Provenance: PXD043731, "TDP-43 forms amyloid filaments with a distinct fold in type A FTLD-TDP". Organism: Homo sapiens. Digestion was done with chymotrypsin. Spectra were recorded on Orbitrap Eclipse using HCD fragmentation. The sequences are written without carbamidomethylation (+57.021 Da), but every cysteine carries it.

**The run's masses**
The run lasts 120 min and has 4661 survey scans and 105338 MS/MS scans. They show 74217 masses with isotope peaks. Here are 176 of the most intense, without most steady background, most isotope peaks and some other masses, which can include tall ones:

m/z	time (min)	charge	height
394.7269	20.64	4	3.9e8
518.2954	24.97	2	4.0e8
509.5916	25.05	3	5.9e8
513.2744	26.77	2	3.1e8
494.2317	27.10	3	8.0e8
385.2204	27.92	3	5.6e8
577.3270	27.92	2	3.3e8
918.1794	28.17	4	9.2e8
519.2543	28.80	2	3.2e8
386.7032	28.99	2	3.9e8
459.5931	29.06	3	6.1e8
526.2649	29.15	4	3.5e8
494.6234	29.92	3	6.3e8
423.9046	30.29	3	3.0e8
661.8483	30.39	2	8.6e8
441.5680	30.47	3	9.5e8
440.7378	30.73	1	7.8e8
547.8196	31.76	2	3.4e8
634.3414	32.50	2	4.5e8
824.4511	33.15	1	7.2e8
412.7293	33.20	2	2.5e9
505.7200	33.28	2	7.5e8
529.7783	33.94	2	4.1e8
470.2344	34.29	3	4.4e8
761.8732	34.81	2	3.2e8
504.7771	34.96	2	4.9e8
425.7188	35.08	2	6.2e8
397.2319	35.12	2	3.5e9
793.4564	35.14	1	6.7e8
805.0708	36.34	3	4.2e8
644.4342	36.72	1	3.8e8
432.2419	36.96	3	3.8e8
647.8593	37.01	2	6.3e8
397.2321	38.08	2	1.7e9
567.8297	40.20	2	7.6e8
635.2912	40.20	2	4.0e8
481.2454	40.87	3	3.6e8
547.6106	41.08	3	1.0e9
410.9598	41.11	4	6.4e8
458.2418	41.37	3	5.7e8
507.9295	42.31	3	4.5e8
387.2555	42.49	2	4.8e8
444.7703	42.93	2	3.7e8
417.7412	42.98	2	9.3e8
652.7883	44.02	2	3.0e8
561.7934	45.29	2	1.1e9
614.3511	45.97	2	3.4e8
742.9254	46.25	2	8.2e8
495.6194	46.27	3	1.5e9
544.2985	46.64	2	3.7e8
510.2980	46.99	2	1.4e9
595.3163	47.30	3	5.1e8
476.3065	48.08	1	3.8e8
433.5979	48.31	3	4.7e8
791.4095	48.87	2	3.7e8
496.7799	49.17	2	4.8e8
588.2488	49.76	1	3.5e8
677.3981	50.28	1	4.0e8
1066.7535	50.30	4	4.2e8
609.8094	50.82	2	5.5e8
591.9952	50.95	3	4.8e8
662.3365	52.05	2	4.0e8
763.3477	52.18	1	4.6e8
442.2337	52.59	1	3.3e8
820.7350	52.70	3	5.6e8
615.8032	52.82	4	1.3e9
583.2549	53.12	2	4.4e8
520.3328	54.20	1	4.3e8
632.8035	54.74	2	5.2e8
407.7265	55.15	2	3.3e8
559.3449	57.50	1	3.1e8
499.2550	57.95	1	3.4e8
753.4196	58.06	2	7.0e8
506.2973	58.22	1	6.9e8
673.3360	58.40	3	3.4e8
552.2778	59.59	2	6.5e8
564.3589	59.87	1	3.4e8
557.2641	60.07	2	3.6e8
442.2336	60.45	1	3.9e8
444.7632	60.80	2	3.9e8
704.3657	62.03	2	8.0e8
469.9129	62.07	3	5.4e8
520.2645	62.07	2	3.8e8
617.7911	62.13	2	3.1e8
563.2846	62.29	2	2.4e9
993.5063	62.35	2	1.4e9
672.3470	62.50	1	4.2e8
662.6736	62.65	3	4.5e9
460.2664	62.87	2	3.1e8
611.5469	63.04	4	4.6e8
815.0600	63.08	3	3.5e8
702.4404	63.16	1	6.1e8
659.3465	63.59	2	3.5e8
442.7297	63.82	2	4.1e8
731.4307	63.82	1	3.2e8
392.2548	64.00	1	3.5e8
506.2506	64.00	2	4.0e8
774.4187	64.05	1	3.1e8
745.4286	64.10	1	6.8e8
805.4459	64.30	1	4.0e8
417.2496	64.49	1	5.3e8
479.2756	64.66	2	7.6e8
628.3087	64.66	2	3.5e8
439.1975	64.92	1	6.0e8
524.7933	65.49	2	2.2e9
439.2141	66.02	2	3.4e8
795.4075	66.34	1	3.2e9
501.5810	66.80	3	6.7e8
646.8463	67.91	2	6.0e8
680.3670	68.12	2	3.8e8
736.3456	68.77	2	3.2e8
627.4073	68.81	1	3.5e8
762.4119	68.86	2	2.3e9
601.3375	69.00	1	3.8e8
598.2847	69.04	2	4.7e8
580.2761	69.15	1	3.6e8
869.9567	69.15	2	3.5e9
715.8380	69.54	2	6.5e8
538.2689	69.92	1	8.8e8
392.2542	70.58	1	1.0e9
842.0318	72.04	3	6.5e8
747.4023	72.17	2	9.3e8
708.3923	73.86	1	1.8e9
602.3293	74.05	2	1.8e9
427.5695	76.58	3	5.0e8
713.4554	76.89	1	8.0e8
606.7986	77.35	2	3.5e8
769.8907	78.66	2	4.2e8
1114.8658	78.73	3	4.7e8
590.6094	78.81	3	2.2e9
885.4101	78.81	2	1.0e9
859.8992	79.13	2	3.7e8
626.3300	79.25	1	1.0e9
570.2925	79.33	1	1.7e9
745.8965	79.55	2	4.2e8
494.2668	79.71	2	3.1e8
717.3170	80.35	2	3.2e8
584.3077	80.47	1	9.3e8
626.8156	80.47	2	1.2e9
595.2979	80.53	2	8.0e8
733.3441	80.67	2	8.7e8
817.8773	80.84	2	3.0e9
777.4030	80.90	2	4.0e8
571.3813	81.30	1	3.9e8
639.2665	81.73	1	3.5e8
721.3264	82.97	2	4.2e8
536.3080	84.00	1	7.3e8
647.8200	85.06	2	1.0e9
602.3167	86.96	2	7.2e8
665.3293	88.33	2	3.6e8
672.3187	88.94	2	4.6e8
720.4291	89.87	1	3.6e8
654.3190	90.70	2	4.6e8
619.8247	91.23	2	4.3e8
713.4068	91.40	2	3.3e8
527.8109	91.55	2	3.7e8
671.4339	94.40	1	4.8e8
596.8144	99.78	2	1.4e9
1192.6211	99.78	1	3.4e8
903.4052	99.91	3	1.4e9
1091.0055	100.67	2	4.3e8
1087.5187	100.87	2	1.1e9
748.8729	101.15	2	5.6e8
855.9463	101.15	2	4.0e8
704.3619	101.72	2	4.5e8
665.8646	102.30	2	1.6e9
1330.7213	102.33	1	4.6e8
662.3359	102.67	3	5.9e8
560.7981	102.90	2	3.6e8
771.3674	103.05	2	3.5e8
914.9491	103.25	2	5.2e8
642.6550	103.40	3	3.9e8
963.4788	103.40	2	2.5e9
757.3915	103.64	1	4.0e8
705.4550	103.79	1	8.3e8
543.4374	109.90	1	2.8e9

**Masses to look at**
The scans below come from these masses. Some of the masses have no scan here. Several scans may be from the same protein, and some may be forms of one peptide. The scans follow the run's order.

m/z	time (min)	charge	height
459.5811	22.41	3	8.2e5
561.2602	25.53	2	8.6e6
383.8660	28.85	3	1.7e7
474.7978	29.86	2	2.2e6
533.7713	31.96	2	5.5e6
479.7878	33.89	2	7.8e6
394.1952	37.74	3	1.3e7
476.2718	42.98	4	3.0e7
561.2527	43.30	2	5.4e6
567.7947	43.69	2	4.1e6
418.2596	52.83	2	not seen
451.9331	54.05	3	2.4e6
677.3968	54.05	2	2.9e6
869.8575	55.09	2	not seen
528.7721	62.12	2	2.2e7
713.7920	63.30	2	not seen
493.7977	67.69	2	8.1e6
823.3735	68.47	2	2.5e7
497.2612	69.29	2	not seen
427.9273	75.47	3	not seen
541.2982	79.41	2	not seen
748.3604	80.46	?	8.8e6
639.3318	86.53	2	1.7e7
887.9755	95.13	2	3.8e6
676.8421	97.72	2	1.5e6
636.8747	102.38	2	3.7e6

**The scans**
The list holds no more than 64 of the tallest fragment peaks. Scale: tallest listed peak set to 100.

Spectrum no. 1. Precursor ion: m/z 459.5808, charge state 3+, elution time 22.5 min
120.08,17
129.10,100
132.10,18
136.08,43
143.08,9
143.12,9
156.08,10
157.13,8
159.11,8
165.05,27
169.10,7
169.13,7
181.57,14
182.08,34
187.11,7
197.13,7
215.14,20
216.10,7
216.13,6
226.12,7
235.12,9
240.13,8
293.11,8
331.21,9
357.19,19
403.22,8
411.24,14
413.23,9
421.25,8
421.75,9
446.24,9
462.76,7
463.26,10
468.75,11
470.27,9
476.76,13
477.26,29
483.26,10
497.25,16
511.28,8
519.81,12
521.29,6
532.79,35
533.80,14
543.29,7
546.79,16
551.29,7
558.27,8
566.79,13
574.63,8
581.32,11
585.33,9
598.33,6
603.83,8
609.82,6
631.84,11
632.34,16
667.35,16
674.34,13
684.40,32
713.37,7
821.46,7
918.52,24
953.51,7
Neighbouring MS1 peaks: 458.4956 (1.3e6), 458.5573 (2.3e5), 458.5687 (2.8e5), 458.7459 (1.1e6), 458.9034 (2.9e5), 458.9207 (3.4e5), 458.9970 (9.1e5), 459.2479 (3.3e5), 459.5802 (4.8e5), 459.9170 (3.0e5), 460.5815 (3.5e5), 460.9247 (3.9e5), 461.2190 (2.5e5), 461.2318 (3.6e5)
Matched peaks: 132.10 (y1 +L), 684.40 (y6), 821.46 (y7 +H), 411.24 (y7^2), 918.52 (y8 +P), 581.32 (y10^2 +DK), 631.84 (y11^2 +T), 216.10 (b2 +NT), 632.34 (y11^2 13C)
Assignment: NTDKPHPRGEIL [secure]

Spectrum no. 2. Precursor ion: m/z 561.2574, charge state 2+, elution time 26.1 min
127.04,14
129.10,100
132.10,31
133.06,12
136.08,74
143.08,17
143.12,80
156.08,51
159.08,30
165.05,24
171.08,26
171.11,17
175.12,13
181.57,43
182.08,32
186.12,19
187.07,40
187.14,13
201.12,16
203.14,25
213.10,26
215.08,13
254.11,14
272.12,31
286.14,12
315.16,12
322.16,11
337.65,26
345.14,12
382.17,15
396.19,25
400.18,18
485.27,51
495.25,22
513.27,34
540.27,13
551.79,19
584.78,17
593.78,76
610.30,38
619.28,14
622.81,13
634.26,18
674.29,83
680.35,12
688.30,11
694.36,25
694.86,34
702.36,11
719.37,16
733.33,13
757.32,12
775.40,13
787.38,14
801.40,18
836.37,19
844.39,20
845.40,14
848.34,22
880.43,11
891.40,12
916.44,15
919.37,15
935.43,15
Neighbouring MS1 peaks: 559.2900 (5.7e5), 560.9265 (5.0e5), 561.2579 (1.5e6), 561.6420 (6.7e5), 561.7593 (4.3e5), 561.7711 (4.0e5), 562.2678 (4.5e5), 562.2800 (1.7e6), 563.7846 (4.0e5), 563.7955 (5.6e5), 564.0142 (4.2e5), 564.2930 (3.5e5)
Matched peaks: 132.10 (y1 +L), 203.14 (y2 +A), 836.37 (y8), 935.43 (y9 +V), 187.07 (b2 +GE), 286.14 (b3 +V), 688.30 (b7), 848.34 (b8 +C), 919.37 (b9 +A), 159.08 (a2)
Assignment: GEVGKGCCAAL [probable]

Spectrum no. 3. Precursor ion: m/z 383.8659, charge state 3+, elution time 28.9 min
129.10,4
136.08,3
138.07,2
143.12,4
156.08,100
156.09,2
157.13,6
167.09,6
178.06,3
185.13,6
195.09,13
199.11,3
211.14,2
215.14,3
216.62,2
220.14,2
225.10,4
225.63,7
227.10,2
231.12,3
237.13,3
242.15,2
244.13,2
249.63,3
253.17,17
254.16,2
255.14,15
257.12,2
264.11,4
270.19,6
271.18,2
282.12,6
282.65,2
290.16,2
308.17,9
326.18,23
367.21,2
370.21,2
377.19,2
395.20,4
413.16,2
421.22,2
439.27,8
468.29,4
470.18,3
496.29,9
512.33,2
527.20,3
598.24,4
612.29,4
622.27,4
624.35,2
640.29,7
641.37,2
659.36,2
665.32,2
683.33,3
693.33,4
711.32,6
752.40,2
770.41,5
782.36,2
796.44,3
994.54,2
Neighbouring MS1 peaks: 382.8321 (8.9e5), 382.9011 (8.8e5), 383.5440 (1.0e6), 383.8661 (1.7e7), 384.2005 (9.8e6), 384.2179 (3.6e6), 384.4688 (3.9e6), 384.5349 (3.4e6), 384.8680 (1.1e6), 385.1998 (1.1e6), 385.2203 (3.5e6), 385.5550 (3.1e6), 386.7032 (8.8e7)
Matched peaks: 156.08 (y1 +H), 255.14 (y2 +V), 326.18 (y3 +A), 439.27 (y4 +I), 220.14 (y4^2), 624.35 (y7 +GGA), 308.17 (b3 +IGH), 395.20 (b4 +S), 640.29 (b7 +MGG), 711.32 (b8 +A), 138.07 (y1-H2O), 237.13 (y2-H2O), 290.16 (b3-H2O), 377.19 (b4-H2O), 622.27 (b7-H2O), 143.12 (a2), 367.21 (a4), 612.29 (a7), 683.33 (a8), 157.13 (int. AI-CO), 167.09 (int. GH-CO), 185.13 (int. AI), 195.09 (int. GH), 225.10 (int. HS), 242.15 (int. GAI), 264.11 (int. GHS-H2O), 282.12 (int. GHS), 413.16 (int. GHSM)
Assignment: IGHSMGGAIAVH [secure]

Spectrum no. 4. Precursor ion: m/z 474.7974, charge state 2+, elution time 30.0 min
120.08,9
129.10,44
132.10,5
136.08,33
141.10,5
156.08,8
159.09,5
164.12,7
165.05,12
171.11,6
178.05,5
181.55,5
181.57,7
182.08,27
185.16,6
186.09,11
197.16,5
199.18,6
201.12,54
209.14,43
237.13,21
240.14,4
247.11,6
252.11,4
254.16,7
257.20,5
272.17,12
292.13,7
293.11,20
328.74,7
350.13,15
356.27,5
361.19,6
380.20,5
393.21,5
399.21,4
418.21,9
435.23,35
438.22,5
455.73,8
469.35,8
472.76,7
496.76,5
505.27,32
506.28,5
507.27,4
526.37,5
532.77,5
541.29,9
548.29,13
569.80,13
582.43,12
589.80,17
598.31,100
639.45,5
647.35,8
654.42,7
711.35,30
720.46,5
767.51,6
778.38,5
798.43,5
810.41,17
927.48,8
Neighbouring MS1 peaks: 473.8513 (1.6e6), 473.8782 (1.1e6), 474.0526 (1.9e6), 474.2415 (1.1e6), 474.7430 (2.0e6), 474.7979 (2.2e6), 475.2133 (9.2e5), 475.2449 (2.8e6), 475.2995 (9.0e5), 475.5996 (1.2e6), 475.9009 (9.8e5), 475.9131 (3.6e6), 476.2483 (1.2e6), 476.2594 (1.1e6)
Matched peaks: 182.08 (y1 +Y), 257.20 (b2 +KK), 356.27 (b3 +V), 469.35 (b4 +I), 582.43 (b5 +L), 639.45 (b6 +G), 767.51 (b7 +Q), 292.13 (y2-H2O), 293.11 (y2-NH3), 350.13 (y3-NH3), 136.08 (imm. Y)
Assignment: KKVILGQY [secure]

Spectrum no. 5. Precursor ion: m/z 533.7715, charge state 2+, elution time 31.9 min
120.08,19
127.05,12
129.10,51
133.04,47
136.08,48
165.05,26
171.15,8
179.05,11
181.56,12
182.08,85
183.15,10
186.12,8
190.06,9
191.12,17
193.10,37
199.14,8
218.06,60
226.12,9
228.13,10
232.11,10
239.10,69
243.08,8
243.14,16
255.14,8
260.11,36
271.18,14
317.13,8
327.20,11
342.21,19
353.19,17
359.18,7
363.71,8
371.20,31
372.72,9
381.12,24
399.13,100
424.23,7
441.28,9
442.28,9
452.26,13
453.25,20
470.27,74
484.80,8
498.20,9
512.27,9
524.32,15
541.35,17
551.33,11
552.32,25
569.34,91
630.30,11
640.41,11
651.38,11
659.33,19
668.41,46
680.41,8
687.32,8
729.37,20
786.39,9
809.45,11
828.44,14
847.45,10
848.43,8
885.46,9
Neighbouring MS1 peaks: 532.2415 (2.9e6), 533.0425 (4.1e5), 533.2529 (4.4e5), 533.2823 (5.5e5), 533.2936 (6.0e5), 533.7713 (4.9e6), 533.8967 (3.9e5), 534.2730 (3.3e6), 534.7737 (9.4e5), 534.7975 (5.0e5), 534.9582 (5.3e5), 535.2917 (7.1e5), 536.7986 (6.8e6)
Matched peaks: 182.08 (y1 +Y), 239.10 (y2 +G), 399.13 (y3 +C), 498.20 (y4 +V), 243.14 (b3 +GGK), 371.20 (b4 +Q), 470.27 (b5 +V), 569.34 (b6 +V), 668.41 (b7 +V), 828.44 (b8 +C), 885.46 (b9 +G), 381.12 (y3-H2O), 226.12 (b3-NH3), 353.19 (b4-H2O), 452.26 (b5-H2O), 453.25 (b5-NH3), 551.33 (b6-H2O), 552.32 (b6-NH3), 651.38 (b7-NH3), 442.28 (a5), 541.35 (a6), 640.41 (a7), 171.15 (int. VV-CO), 186.12 (int. GK), 190.06 (int. CG-CO), 199.14 (int. VV), 218.06 (int. CG), 228.13 (int. QV), 232.11 (int. VC-CO), 260.11 (int. VC), 317.13 (int. VCG), 327.20 (int. QVV), 359.18 (int. VVC), 133.04 (imm. C(cam)), 136.08 (imm. Y)
Assignment: GGKQVVVCGY [secure]

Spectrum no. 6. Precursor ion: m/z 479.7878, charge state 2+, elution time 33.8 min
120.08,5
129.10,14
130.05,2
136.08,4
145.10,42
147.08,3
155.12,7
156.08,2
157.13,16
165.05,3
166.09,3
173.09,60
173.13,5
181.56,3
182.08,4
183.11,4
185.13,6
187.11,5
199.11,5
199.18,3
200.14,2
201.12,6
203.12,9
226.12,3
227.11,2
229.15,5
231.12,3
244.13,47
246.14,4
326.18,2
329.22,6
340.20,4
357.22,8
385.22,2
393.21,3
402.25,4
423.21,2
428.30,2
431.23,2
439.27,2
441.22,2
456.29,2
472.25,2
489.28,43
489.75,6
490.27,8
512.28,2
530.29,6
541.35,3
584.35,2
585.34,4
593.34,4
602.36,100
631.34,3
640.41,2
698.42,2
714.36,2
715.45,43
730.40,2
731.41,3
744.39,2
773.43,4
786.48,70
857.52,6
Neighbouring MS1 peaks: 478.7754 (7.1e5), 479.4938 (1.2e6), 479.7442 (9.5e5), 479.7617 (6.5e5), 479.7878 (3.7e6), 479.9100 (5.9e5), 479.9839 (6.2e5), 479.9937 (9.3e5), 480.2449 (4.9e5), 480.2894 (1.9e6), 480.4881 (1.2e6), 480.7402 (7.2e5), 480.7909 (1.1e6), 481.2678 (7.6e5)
Matched peaks: 147.08 (y1 +Q), 246.14 (y2 +V), 402.25 (y3 +R), 489.28 (y4 +S), 602.36 (y5 +I), 715.45 (y6 +I), 786.48 (y7 +A), 857.52 (y8 +A), 173.09 (b2 +TA), 244.13 (b3 +A), 130.05 (y1-NH3), 385.22 (y3-NH3), 472.25 (y4-NH3), 584.35 (y5-H2O), 585.34 (y5-NH3), 698.42 (y6-NH3), 226.12 (b3-H2O), 145.10 (a2), 157.13 (int. AI-CO), 173.13 (int. IS-CO), 183.11 (int. IS-H2O), 185.13 (int. AI), 201.12 (int. IS), 456.29 (int. ISRV)
Assignment: TAAIISRVQ [secure]

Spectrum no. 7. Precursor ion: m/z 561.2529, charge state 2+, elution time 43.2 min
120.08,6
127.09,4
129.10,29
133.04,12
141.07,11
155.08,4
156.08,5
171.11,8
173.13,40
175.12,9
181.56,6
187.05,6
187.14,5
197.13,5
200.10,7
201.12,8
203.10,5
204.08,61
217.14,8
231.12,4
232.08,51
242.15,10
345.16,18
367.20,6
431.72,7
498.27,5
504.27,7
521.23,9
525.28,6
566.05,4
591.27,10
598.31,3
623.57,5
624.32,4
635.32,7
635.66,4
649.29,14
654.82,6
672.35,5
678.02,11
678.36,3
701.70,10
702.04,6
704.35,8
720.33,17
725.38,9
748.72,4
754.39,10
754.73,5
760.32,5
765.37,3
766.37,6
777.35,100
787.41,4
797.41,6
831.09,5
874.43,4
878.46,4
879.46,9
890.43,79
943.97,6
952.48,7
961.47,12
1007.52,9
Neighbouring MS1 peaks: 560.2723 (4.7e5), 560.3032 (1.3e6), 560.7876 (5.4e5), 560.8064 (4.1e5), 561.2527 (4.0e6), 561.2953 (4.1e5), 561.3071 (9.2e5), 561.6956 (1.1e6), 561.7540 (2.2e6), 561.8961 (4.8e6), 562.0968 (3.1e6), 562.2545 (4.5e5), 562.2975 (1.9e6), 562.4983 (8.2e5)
Matched peaks: 521.23 (y3 +CRW), 649.29 (y4 +Q), 720.33 (y5 +A), 777.35 (y6 +G), 890.43 (y7 +L), 961.47 (y8 +A), 232.08 (b2 +CA), 345.16 (b3 +L), 760.32 (y6-NH3), 133.04 (a1), 204.08 (a2), 171.11 (int. LG), 200.10 (int. AQ), 242.15 (int. ALG)
Assignment: CALGAQCRW [secure]

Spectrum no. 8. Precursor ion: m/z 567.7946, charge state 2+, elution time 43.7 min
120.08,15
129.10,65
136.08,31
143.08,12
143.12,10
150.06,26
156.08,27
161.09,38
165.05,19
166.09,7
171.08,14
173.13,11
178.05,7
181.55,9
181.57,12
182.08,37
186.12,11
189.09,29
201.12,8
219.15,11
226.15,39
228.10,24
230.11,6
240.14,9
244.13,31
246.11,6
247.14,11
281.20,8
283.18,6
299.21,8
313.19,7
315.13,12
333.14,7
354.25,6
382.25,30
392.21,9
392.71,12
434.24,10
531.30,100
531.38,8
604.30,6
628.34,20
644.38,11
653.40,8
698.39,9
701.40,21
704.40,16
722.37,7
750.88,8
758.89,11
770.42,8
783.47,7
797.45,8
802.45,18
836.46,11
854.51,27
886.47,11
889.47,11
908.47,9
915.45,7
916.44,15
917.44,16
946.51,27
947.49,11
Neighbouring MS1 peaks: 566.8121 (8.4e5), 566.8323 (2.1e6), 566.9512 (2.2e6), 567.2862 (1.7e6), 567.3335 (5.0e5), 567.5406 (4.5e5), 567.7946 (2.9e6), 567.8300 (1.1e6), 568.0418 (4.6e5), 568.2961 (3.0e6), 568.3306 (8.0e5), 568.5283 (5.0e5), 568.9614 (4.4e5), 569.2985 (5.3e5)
Matched peaks: 150.06 (y1 +M), 434.24 (y4 +KGV), 531.30 (y5 +P), 644.38 (y6 +L), 701.40 (y7 +G), 802.45 (y8 +T), 889.47 (y9 +S), 946.51 (y10 +G), 189.09 (b2 +TS), 246.11 (b3 +G), 333.14 (b4 +S), 604.30 (b7 +TGL), 886.47 (b10 +PKG), 171.08 (b2-H2O), 228.10 (b3-H2O), 315.13 (b4-H2O), 161.09 (a2), 283.18 (int. PKG), 382.25 (int. PKGV)
Assignment: TSGSTGLPKGVM [secure]

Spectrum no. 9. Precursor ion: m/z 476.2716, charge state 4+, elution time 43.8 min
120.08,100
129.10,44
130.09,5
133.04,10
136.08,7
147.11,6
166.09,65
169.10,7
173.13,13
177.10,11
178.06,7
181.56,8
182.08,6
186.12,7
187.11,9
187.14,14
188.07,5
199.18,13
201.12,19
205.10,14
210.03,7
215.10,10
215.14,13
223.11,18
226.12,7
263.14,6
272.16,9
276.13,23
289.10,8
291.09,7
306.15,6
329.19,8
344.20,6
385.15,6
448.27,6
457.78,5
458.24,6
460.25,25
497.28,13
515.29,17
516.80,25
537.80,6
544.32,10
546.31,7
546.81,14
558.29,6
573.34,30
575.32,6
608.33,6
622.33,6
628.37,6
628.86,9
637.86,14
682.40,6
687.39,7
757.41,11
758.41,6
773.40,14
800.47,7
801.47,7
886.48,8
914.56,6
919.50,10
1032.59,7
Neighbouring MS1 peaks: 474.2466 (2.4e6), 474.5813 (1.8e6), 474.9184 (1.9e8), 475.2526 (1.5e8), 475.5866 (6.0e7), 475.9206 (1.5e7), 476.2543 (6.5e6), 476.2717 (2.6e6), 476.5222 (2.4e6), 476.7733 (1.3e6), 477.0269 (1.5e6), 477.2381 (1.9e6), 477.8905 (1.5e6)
Matched peaks: no assignments
Assignment: no peptide assigned

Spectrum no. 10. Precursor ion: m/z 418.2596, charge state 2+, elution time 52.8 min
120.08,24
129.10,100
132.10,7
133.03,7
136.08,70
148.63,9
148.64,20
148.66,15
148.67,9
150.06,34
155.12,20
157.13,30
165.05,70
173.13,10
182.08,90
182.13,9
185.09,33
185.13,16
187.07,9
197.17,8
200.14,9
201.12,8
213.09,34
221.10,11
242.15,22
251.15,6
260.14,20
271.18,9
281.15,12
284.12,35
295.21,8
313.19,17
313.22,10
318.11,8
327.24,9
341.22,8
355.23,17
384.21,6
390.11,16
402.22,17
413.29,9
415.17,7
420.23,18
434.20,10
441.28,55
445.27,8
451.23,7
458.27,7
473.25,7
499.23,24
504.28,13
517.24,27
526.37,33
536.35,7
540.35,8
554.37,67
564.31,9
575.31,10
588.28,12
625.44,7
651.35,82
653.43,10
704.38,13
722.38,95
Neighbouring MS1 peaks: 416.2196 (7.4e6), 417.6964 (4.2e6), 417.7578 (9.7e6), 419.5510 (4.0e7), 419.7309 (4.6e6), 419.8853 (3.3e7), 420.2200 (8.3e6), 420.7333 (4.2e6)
Matched peaks: 182.08 (y1 +Y), 281.15 (y2 +V), 200.14 (b2 +KA), 313.22 (b3 +L), 441.28 (b5 +GA), 554.37 (b6 +I), 653.43 (b7 +V), 182.13 (b2-H2O), 295.21 (b3-H2O), 536.35 (b6-H2O), 413.29 (a5), 526.37 (a6), 625.44 (a7), 242.15 (int. ALG), 313.19 (int. ALGA), 341.22 (int. GAIV), 355.23 (int. LGAI), 136.08 (imm. Y)
Assignment: KALGAIVY with an M+1 precursor [probable]

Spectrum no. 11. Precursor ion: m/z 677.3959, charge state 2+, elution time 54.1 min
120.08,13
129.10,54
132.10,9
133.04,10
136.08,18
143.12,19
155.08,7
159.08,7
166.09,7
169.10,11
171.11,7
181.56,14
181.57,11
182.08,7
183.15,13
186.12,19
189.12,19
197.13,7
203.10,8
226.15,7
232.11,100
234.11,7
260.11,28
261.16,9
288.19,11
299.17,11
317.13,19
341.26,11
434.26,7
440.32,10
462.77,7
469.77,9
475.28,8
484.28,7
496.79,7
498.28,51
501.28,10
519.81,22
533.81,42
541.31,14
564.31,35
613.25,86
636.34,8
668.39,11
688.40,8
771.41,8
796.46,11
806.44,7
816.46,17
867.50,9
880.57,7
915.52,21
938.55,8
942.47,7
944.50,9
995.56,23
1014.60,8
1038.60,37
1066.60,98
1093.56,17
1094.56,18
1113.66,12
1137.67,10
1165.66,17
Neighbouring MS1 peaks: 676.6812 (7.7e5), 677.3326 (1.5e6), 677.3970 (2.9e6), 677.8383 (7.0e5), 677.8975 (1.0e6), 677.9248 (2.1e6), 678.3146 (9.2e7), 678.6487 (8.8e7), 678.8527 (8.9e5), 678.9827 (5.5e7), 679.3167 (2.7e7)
Matched peaks: 132.10 (y1 +L), 189.12 (y2 +G), 288.19 (y3 +V), 501.28 (b4), 796.46 (b7 +PVV), 867.50 (b8 +A), 434.26 (b8^2), 938.55 (b9 +A), 469.77 (b9^2), 995.56 (b10 +G), 498.28 (b10^2), 1066.60 (b11 +A), 533.81 (b11^2), 1165.66 (b12 +V), 171.11 (y2-H2O), 496.79 (y11-NH3^2), 1038.60 (a11), 1137.67 (a12), 668.39 (prec-H2O^2), 299.17 (int. VAAG)
Assignment: DKTRPVVAAGAVGL [secure]

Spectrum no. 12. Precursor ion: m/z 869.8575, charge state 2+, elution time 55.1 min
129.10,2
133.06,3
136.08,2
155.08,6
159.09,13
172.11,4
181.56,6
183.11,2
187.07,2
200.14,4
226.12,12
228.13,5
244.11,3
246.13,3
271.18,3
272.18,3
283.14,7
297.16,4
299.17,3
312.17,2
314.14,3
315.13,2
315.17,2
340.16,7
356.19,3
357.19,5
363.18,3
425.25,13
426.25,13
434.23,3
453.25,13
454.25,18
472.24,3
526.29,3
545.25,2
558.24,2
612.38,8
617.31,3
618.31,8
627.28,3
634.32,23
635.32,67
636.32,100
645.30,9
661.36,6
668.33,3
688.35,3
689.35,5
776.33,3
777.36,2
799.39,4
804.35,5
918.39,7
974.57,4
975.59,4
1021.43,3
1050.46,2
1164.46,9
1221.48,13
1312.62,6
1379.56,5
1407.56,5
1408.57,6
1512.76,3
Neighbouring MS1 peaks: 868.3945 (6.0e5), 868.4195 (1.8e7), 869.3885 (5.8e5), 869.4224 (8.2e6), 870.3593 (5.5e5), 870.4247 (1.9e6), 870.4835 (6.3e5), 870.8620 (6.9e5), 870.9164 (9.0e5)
Matched peaks: 133.06 (y1 +N), 545.25 (b4), 804.35 (b6 +CV), 918.39 (b7 +N), 1164.46 (b9 +MD), 1221.48 (b10 +G), 1407.56 (b11 +W), 187.07 (y2-NH3), 314.14 (y3-H2O), 315.13 (y3-NH3), 246.13 (a2), 1379.56 (a11), 159.09 (imm. W), 1408.57 (b11 13C)
Assignment: CIDRCVNMDGWQAN [probable]

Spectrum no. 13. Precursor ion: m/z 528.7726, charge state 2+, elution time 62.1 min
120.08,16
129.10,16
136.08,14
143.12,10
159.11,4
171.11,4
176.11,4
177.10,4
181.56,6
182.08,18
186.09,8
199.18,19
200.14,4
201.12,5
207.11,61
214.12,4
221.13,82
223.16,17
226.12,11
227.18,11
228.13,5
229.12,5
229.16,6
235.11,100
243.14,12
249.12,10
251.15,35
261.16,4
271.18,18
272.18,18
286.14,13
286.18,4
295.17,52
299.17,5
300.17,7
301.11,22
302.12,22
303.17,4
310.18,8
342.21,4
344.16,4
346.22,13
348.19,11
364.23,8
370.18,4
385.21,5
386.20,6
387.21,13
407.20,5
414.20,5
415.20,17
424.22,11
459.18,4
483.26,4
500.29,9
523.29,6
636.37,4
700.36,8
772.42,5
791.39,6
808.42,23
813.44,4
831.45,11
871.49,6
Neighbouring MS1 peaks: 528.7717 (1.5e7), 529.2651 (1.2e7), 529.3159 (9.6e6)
Matched peaks: 182.08 (y1 +Y), 310.18 (y2 +K), 424.22 (y3 +N), 523.29 (y4 +V), 636.37 (y5 +L), 808.42 (y7 +GD), 249.12 (b2 +TF), 791.39 (y7-NH3), 221.13 (a2), 286.14 (int. GDL), 342.21 (int. VNK), 385.21 (int. GDLV), 120.08 (imm. F), 136.08 (imm. Y)
Assignment: TFGDLVNKY [secure]

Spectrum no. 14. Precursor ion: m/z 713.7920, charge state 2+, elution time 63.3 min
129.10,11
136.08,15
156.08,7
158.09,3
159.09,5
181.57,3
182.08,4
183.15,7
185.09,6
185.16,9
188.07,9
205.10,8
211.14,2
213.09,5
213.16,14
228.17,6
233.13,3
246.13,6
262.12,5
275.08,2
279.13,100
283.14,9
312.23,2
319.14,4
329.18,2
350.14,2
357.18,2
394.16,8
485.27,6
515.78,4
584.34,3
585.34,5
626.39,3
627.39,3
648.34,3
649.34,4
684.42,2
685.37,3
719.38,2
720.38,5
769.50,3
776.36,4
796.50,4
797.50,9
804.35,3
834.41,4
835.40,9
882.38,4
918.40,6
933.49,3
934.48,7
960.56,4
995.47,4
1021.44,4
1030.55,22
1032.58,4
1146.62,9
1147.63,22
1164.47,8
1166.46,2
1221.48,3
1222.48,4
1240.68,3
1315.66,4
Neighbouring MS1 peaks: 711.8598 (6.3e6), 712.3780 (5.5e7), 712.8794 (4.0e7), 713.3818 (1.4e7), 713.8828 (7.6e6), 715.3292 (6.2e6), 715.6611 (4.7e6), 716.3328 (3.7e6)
Matched peaks: 205.10 (y1 +W), 262.12 (y2 +G), 804.35 (b6), 918.40 (b7 +N), 1164.47 (b9 +MD), 1221.48 (b10 +G), 394.16 (b6-NH3^2), 246.13 (a2), 776.36 (a6), 159.09 (imm. W), 1222.48 (b10 13C)
Assignment: CIDRCVNMDGW with an M+1 precursor [favoured]

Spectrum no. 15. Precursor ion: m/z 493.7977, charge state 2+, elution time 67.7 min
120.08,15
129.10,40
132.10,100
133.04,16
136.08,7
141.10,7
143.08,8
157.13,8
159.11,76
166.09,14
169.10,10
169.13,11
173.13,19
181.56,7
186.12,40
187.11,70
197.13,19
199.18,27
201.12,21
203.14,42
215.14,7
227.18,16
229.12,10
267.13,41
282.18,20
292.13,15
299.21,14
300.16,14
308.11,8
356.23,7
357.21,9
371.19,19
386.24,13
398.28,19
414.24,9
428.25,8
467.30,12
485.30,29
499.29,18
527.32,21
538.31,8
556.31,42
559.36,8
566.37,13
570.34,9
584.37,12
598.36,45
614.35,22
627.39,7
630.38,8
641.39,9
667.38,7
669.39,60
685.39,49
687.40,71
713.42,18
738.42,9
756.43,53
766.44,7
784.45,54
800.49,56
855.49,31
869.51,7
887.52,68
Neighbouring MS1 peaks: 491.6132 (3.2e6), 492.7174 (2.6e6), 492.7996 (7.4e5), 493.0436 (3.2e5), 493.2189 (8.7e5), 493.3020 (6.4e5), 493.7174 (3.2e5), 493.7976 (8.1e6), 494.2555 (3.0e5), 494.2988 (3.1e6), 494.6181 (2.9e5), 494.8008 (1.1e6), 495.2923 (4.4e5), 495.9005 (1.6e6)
Matched peaks: 132.10 (y1 +L), 203.14 (y2 +A), 630.38 (y6), 687.40 (y7 +G), 800.49 (y8 +L), 887.52 (y9 +S), 187.11 (b2 +VS), 357.21 (b4 +LG), 485.30 (b5 +K), 584.37 (b6 +V), 713.42 (b7 +E), 784.45 (b8 +A), 855.49 (b9 +A), 428.25 (b9^2), 669.39 (y7-H2O), 869.51 (y9-H2O), 169.10 (b2-H2O), 282.18 (b3-H2O), 467.30 (b5-H2O), 566.37 (b6-H2O), 766.44 (b8-H2O), 159.11 (a2), 143.08 (int. AA), 173.13 (int. SL-CO), 186.12 (int. GK), 201.12 (int. SL), 229.12 (int. VE), 299.21 (int. LGK), 300.16 (int. VEA), 371.19 (int. VEAA), 386.24 (int. SLGK), 398.28 (int. LGKV), 414.24 (int. GKVE)
Assignment: VSLGKVEAAL [secure]

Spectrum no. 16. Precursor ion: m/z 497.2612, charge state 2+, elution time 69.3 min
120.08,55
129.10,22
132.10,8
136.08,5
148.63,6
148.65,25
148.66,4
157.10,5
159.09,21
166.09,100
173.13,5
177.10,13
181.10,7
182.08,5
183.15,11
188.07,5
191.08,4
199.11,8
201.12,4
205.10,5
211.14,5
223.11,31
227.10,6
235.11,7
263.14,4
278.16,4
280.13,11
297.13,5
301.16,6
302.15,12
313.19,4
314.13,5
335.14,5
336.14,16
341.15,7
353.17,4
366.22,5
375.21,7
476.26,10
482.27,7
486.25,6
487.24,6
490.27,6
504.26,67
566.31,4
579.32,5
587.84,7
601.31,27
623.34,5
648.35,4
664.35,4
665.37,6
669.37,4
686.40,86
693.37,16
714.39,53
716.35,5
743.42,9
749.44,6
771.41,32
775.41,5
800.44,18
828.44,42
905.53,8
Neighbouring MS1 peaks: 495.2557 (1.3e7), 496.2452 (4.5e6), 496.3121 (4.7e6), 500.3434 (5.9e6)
Matched peaks: 166.09 (y1 +F), 223.11 (y2 +G), 280.13 (y3 +G), 490.27 (y5 +PI), 375.21 (b3 +RFA), 504.26 (b4 +E), 601.31 (b5 +P), 301.16 (b5^2), 714.39 (b6 +I), 771.41 (b7 +G), 828.44 (b8 +G), 205.10 (y2-H2O), 486.25 (b4-H2O), 476.26 (a4), 686.40 (a6), 743.42 (a7), 800.44 (a8), 183.15 (int. PI-CO), 199.11 (int. EP-CO), 211.14 (int. PI), 227.10 (int. EP), 120.08 (imm. F)
Assignment: RFAEPIGGF [secure]

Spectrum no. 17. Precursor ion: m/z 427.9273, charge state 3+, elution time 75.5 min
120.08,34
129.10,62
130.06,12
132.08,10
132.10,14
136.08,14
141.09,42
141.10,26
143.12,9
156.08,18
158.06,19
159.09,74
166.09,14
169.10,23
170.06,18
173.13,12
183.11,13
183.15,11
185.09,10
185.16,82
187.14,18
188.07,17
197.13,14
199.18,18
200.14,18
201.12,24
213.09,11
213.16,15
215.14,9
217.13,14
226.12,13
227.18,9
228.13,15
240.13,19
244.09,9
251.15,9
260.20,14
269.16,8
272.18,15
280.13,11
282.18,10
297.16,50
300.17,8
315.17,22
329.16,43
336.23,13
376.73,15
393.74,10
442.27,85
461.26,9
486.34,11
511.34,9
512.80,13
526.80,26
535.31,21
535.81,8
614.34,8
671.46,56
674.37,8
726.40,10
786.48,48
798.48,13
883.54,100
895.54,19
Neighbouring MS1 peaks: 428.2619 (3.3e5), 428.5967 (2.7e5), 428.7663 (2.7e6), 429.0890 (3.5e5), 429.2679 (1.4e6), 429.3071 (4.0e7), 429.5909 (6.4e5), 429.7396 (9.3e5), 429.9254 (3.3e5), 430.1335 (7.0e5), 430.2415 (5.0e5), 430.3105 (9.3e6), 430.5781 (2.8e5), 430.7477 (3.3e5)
Matched peaks: 132.10 (y1 +L), 486.34 (y4 +RVV), 671.46 (y6 +GK), 336.23 (y6^2), 786.48 (y7 +D), 393.74 (y7^2), 883.54 (y8 +P), 442.27 (y8^2), 535.31 (y9^2 +W), 213.16 (b2 +VI), 526.80 (y9-NH3^2), 185.16 (a2), 159.09 (imm. W)
Assignment: VIWPDGKRVVL [secure]

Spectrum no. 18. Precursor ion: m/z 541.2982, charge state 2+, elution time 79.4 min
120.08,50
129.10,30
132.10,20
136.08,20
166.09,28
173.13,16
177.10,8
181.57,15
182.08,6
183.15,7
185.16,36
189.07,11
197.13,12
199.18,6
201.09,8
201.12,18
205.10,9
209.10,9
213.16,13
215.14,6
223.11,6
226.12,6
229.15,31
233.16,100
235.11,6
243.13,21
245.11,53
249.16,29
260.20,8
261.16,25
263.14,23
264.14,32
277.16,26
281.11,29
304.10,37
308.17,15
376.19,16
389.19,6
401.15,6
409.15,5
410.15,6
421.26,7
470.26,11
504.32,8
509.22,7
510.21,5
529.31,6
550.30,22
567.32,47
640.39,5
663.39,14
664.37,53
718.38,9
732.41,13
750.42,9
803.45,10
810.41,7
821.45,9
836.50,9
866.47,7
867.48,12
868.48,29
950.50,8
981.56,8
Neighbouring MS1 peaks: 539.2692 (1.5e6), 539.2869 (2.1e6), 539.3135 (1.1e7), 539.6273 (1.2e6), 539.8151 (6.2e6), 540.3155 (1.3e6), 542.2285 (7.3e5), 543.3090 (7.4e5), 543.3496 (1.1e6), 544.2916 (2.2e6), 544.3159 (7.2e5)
Matched peaks: 132.10 (y1 +L), 209.10 (b2 +AH), 308.17 (b3 +V), 421.26 (b4 +L), 550.30 (b5 +E), 663.39 (b6 +L), 750.42 (b7 +S), 821.45 (b8 +A), 950.50 (b9 +E), 243.13 (y2-H2O), 732.41 (b7-H2O), 803.45 (b8-H2O)
Assignment: AHVLELSAEL [probable]

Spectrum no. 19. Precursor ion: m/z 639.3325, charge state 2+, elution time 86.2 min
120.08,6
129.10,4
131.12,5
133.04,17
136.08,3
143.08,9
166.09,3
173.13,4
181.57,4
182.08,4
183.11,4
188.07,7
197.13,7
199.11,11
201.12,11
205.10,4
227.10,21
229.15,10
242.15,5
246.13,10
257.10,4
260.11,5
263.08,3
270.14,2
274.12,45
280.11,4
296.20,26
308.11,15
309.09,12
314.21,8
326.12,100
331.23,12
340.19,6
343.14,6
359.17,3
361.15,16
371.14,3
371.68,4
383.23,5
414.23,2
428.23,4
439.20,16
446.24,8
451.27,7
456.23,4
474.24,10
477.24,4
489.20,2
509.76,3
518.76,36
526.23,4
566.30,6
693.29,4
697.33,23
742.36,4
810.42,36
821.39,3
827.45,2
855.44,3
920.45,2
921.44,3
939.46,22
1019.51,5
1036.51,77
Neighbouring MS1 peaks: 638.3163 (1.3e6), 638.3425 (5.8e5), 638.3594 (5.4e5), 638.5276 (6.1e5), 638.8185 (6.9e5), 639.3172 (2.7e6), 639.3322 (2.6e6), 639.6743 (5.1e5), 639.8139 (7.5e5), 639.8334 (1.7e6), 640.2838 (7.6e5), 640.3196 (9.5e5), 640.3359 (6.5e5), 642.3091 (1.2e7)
Matched peaks: 182.08 (y1 +Y), 451.27 (y3 +RI), 566.30 (y4 +D), 697.33 (y5 +M), 810.42 (y6 +I), 939.46 (y7 +E), 1036.51 (y8 +P), 518.76 (y8^2), 143.08 (b2 +AA), 242.15 (b3 +V), 921.44 (y7-H2O), 509.76 (y8-H2O^2), 340.19 (int. PEI), 489.20 (int. EIMD), 742.36 (int. PEIMDR), 136.08 (imm. Y)
Assignment: AAVPEIMDRIY [secure]

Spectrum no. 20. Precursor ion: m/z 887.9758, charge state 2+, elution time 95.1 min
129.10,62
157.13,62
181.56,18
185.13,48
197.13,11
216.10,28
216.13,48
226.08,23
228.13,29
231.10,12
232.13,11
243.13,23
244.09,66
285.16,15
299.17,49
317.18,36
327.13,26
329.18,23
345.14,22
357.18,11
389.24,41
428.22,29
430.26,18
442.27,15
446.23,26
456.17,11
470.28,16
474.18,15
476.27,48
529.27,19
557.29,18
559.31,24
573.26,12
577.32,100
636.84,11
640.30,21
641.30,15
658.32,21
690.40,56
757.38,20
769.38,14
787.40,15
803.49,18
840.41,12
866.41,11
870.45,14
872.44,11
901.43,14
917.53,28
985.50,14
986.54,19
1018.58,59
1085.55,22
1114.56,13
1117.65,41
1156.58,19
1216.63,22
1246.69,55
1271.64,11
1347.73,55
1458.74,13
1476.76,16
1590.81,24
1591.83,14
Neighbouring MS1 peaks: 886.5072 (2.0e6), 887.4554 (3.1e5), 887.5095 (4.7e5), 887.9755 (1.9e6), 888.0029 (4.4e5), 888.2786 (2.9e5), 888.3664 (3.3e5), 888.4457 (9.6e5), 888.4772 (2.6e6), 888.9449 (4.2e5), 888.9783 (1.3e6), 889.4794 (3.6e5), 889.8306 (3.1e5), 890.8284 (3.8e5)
Matched peaks: 389.24 (y3 +KEL), 476.27 (y4 +S), 577.32 (y5 +T), 690.40 (y6 +I), 803.49 (y7 +I), 917.53 (y8 +N), 1018.58 (y9 +T), 1117.65 (y10 +V), 1246.69 (y11 +E), 1347.73 (y12 +T), 1476.76 (y13 +E), 1590.81 (y14 +N), 185.13 (b2 +AL), 299.17 (b3 +N), 428.22 (b4 +E), 529.27 (b5 +T), 757.38 (b7 +EV), 1085.55 (b10 +TNI), 243.13 (y2-H2O), 559.31 (y5-H2O), 787.40 (y14-NH3^2), 640.30 (b6-H2O), 840.41 (b8-H2O), 157.13 (a2), 216.10 (int. TN), 216.13 (int. SK), 226.08 (int. NE-H2O), 228.13 (int. LN), 231.10 (int. ET), 244.09 (int. NE), 317.18 (int. TSK), 327.13 (int. NET-H2O), 329.18 (int. TNI), 345.14 (int. NET), 357.18 (int. LNE), 430.26 (int. ITSK), 446.23 (int. TSKE), 474.18 (int. NETE)
Assignment: ALNETEVTNIITSKEL [secure]

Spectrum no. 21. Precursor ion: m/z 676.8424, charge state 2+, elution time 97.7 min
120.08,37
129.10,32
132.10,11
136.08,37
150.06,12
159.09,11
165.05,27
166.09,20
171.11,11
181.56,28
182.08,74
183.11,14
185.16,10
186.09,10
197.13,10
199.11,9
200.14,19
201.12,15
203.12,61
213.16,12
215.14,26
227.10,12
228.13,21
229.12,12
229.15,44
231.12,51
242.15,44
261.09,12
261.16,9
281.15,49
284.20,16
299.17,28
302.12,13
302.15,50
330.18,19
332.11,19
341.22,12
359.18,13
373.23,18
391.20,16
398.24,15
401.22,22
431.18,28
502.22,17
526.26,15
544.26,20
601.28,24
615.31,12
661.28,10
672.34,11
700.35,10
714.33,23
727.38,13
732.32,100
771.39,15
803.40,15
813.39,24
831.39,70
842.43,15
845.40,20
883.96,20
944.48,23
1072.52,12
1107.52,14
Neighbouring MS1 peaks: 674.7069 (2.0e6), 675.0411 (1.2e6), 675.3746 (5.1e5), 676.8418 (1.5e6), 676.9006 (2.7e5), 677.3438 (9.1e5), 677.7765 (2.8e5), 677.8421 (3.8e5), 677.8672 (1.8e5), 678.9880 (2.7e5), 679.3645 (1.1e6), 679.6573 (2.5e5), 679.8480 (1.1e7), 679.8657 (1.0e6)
Matched peaks: 182.08 (y1 +Y), 281.15 (y2 +V), 231.12 (b2 +MV), 302.15 (b3 +A), 401.22 (b4 +V), 732.32 (b7 +SED), 831.39 (b8 +V), 944.48 (b9 +L), 391.20 (y3-H2O), 203.12 (a2), 373.23 (a4), 803.40 (a8), 332.11 (int. SED), 341.22 (int. VLQ), 431.18 (int. VSED), 136.08 (imm. Y)
Assignment: MVAVSEDVLQVY [secure]

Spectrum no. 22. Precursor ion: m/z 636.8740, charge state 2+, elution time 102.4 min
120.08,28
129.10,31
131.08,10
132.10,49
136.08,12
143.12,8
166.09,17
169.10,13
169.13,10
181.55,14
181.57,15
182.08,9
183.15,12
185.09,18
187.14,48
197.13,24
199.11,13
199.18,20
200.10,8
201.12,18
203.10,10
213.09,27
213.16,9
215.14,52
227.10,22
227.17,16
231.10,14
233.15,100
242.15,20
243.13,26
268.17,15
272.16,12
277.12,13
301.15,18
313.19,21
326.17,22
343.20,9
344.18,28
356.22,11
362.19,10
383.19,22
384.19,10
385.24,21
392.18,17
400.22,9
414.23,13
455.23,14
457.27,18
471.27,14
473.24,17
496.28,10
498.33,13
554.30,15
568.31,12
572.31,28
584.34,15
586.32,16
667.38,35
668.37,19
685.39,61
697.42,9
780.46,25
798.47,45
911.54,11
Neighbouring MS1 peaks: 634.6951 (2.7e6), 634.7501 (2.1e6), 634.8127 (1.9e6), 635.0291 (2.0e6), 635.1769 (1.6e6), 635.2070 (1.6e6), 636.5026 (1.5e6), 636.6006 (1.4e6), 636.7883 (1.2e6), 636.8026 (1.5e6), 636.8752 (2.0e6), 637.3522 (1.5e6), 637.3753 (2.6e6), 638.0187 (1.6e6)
Matched peaks: 132.10 (y1 +L), 233.15 (y2 +T), 362.19 (y3 +E), 215.14 (b2 +IT), 414.23 (b4 +AQ), 586.32 (b6 +TA), 685.39 (b7 +V), 798.47 (b8 +L), 911.54 (b9 +I), 344.18 (y3-H2O), 457.27 (y4-H2O), 197.13 (b2-H2O), 268.17 (b3-H2O), 568.31 (b6-H2O), 667.38 (b7-H2O), 668.37 (b7-NH3), 780.46 (b8-H2O), 187.14 (a2), 199.18 (int. LI-CO), 200.10 (int. AQ), 203.10 (int. ET-CO), 213.09 (int. ET-H2O), 213.16 (int. VL), 227.17 (int. LI), 231.10 (int. ET), 243.13 (int. IE), 272.16 (int. TAV), 301.15 (int. TAQ), 356.22 (int. LIE), 385.24 (int. TAVL), 400.22 (int. QTAV)
Assignment: ITAQTAVLIETL [secure]

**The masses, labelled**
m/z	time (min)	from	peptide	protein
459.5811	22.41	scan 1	NTDKPHPRGEIL	ACSL3
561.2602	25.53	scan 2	GEVGKGCCAAL	AHCYL1 (or a close relative)
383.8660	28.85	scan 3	IGHSMGGAIAVH	PPME1
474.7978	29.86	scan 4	KKVILGQY	ACSL3
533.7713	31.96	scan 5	GGKQVVVCGY	AHCYL1 (or a close relative)
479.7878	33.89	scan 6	TAAIISRVQ	PPME1
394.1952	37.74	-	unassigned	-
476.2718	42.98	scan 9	unassigned	-
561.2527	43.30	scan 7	CALGAQCRW	AHCYL1
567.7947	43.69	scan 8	TSGSTGLPKGVM	ACSL3
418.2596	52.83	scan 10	KALGAIVY with an M+1 precursor	AHCYL1
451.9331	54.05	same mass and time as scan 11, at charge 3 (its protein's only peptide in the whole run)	DKTRPVVAAGAVGL	ACADM (rests on one peptide)
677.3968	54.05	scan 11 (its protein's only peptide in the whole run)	DKTRPVVAAGAVGL	ACADM (rests on one peptide)
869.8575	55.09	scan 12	CIDRCVNMDGWQAN	AHCYL1
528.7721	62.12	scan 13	TFGDLVNKY	TBC1D24
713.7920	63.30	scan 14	CIDRCVNMDGW with an M+1 precursor (uncertain)	AHCYL1, if the peptide is right
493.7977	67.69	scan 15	VSLGKVEAAL	ACSL3 (or a close relative)
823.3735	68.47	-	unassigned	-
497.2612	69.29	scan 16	RFAEPIGGF	PPME1
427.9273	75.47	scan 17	VIWPDGKRVVL	AHCYL1
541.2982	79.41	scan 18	AHVLELSAEL	ACSL3
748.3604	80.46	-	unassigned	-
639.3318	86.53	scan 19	AAVPEIMDRIY	ACSL3 (or a close relative)
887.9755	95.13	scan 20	ALNETEVTNIITSKEL	ACSL3
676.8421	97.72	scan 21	MVAVSEDVLQVY	TBC1D24
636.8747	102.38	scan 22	ITAQTAVLIETL	AHCYL1

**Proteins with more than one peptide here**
- Scans 1, 4, 8, 15, 18, 19 and 20: 7 peptides of Fatty acid CoA ligase Acsl3 (ACSL3, O95573). These scans cover residues 125-132, 201-216, 287-298, 331-340, 381-391, 518-529 and 592-601 of its 720 residues. 2 of the peptides could also come from a close relative.
- Scans 2, 5, 7, 10, 12, 17 and 22: 7 peptides of S-adenosylhomocysteine hydrolase-like protein 1 (AHCYL1, O43865). These scans cover residues 154-174, 211-224, 310-338 and 426-436 of its 530 residues. 2 of the peptides could also come from a close relative. Scan 14 may belong here too.
- Scans 3, 6 and 16: 3 peptides of Protein phosphatase methylesterase 1 (PPME1, Q9Y570). These scans cover residues 96-104, 153-164 and 371-379 of its 386 residues.
- Scans 13 and 21: 2 peptides of TBC1 domain family member 24 (TBC1D24, Q9ULP9). These scans cover residues 182-190 and 198-209 of its 559 residues.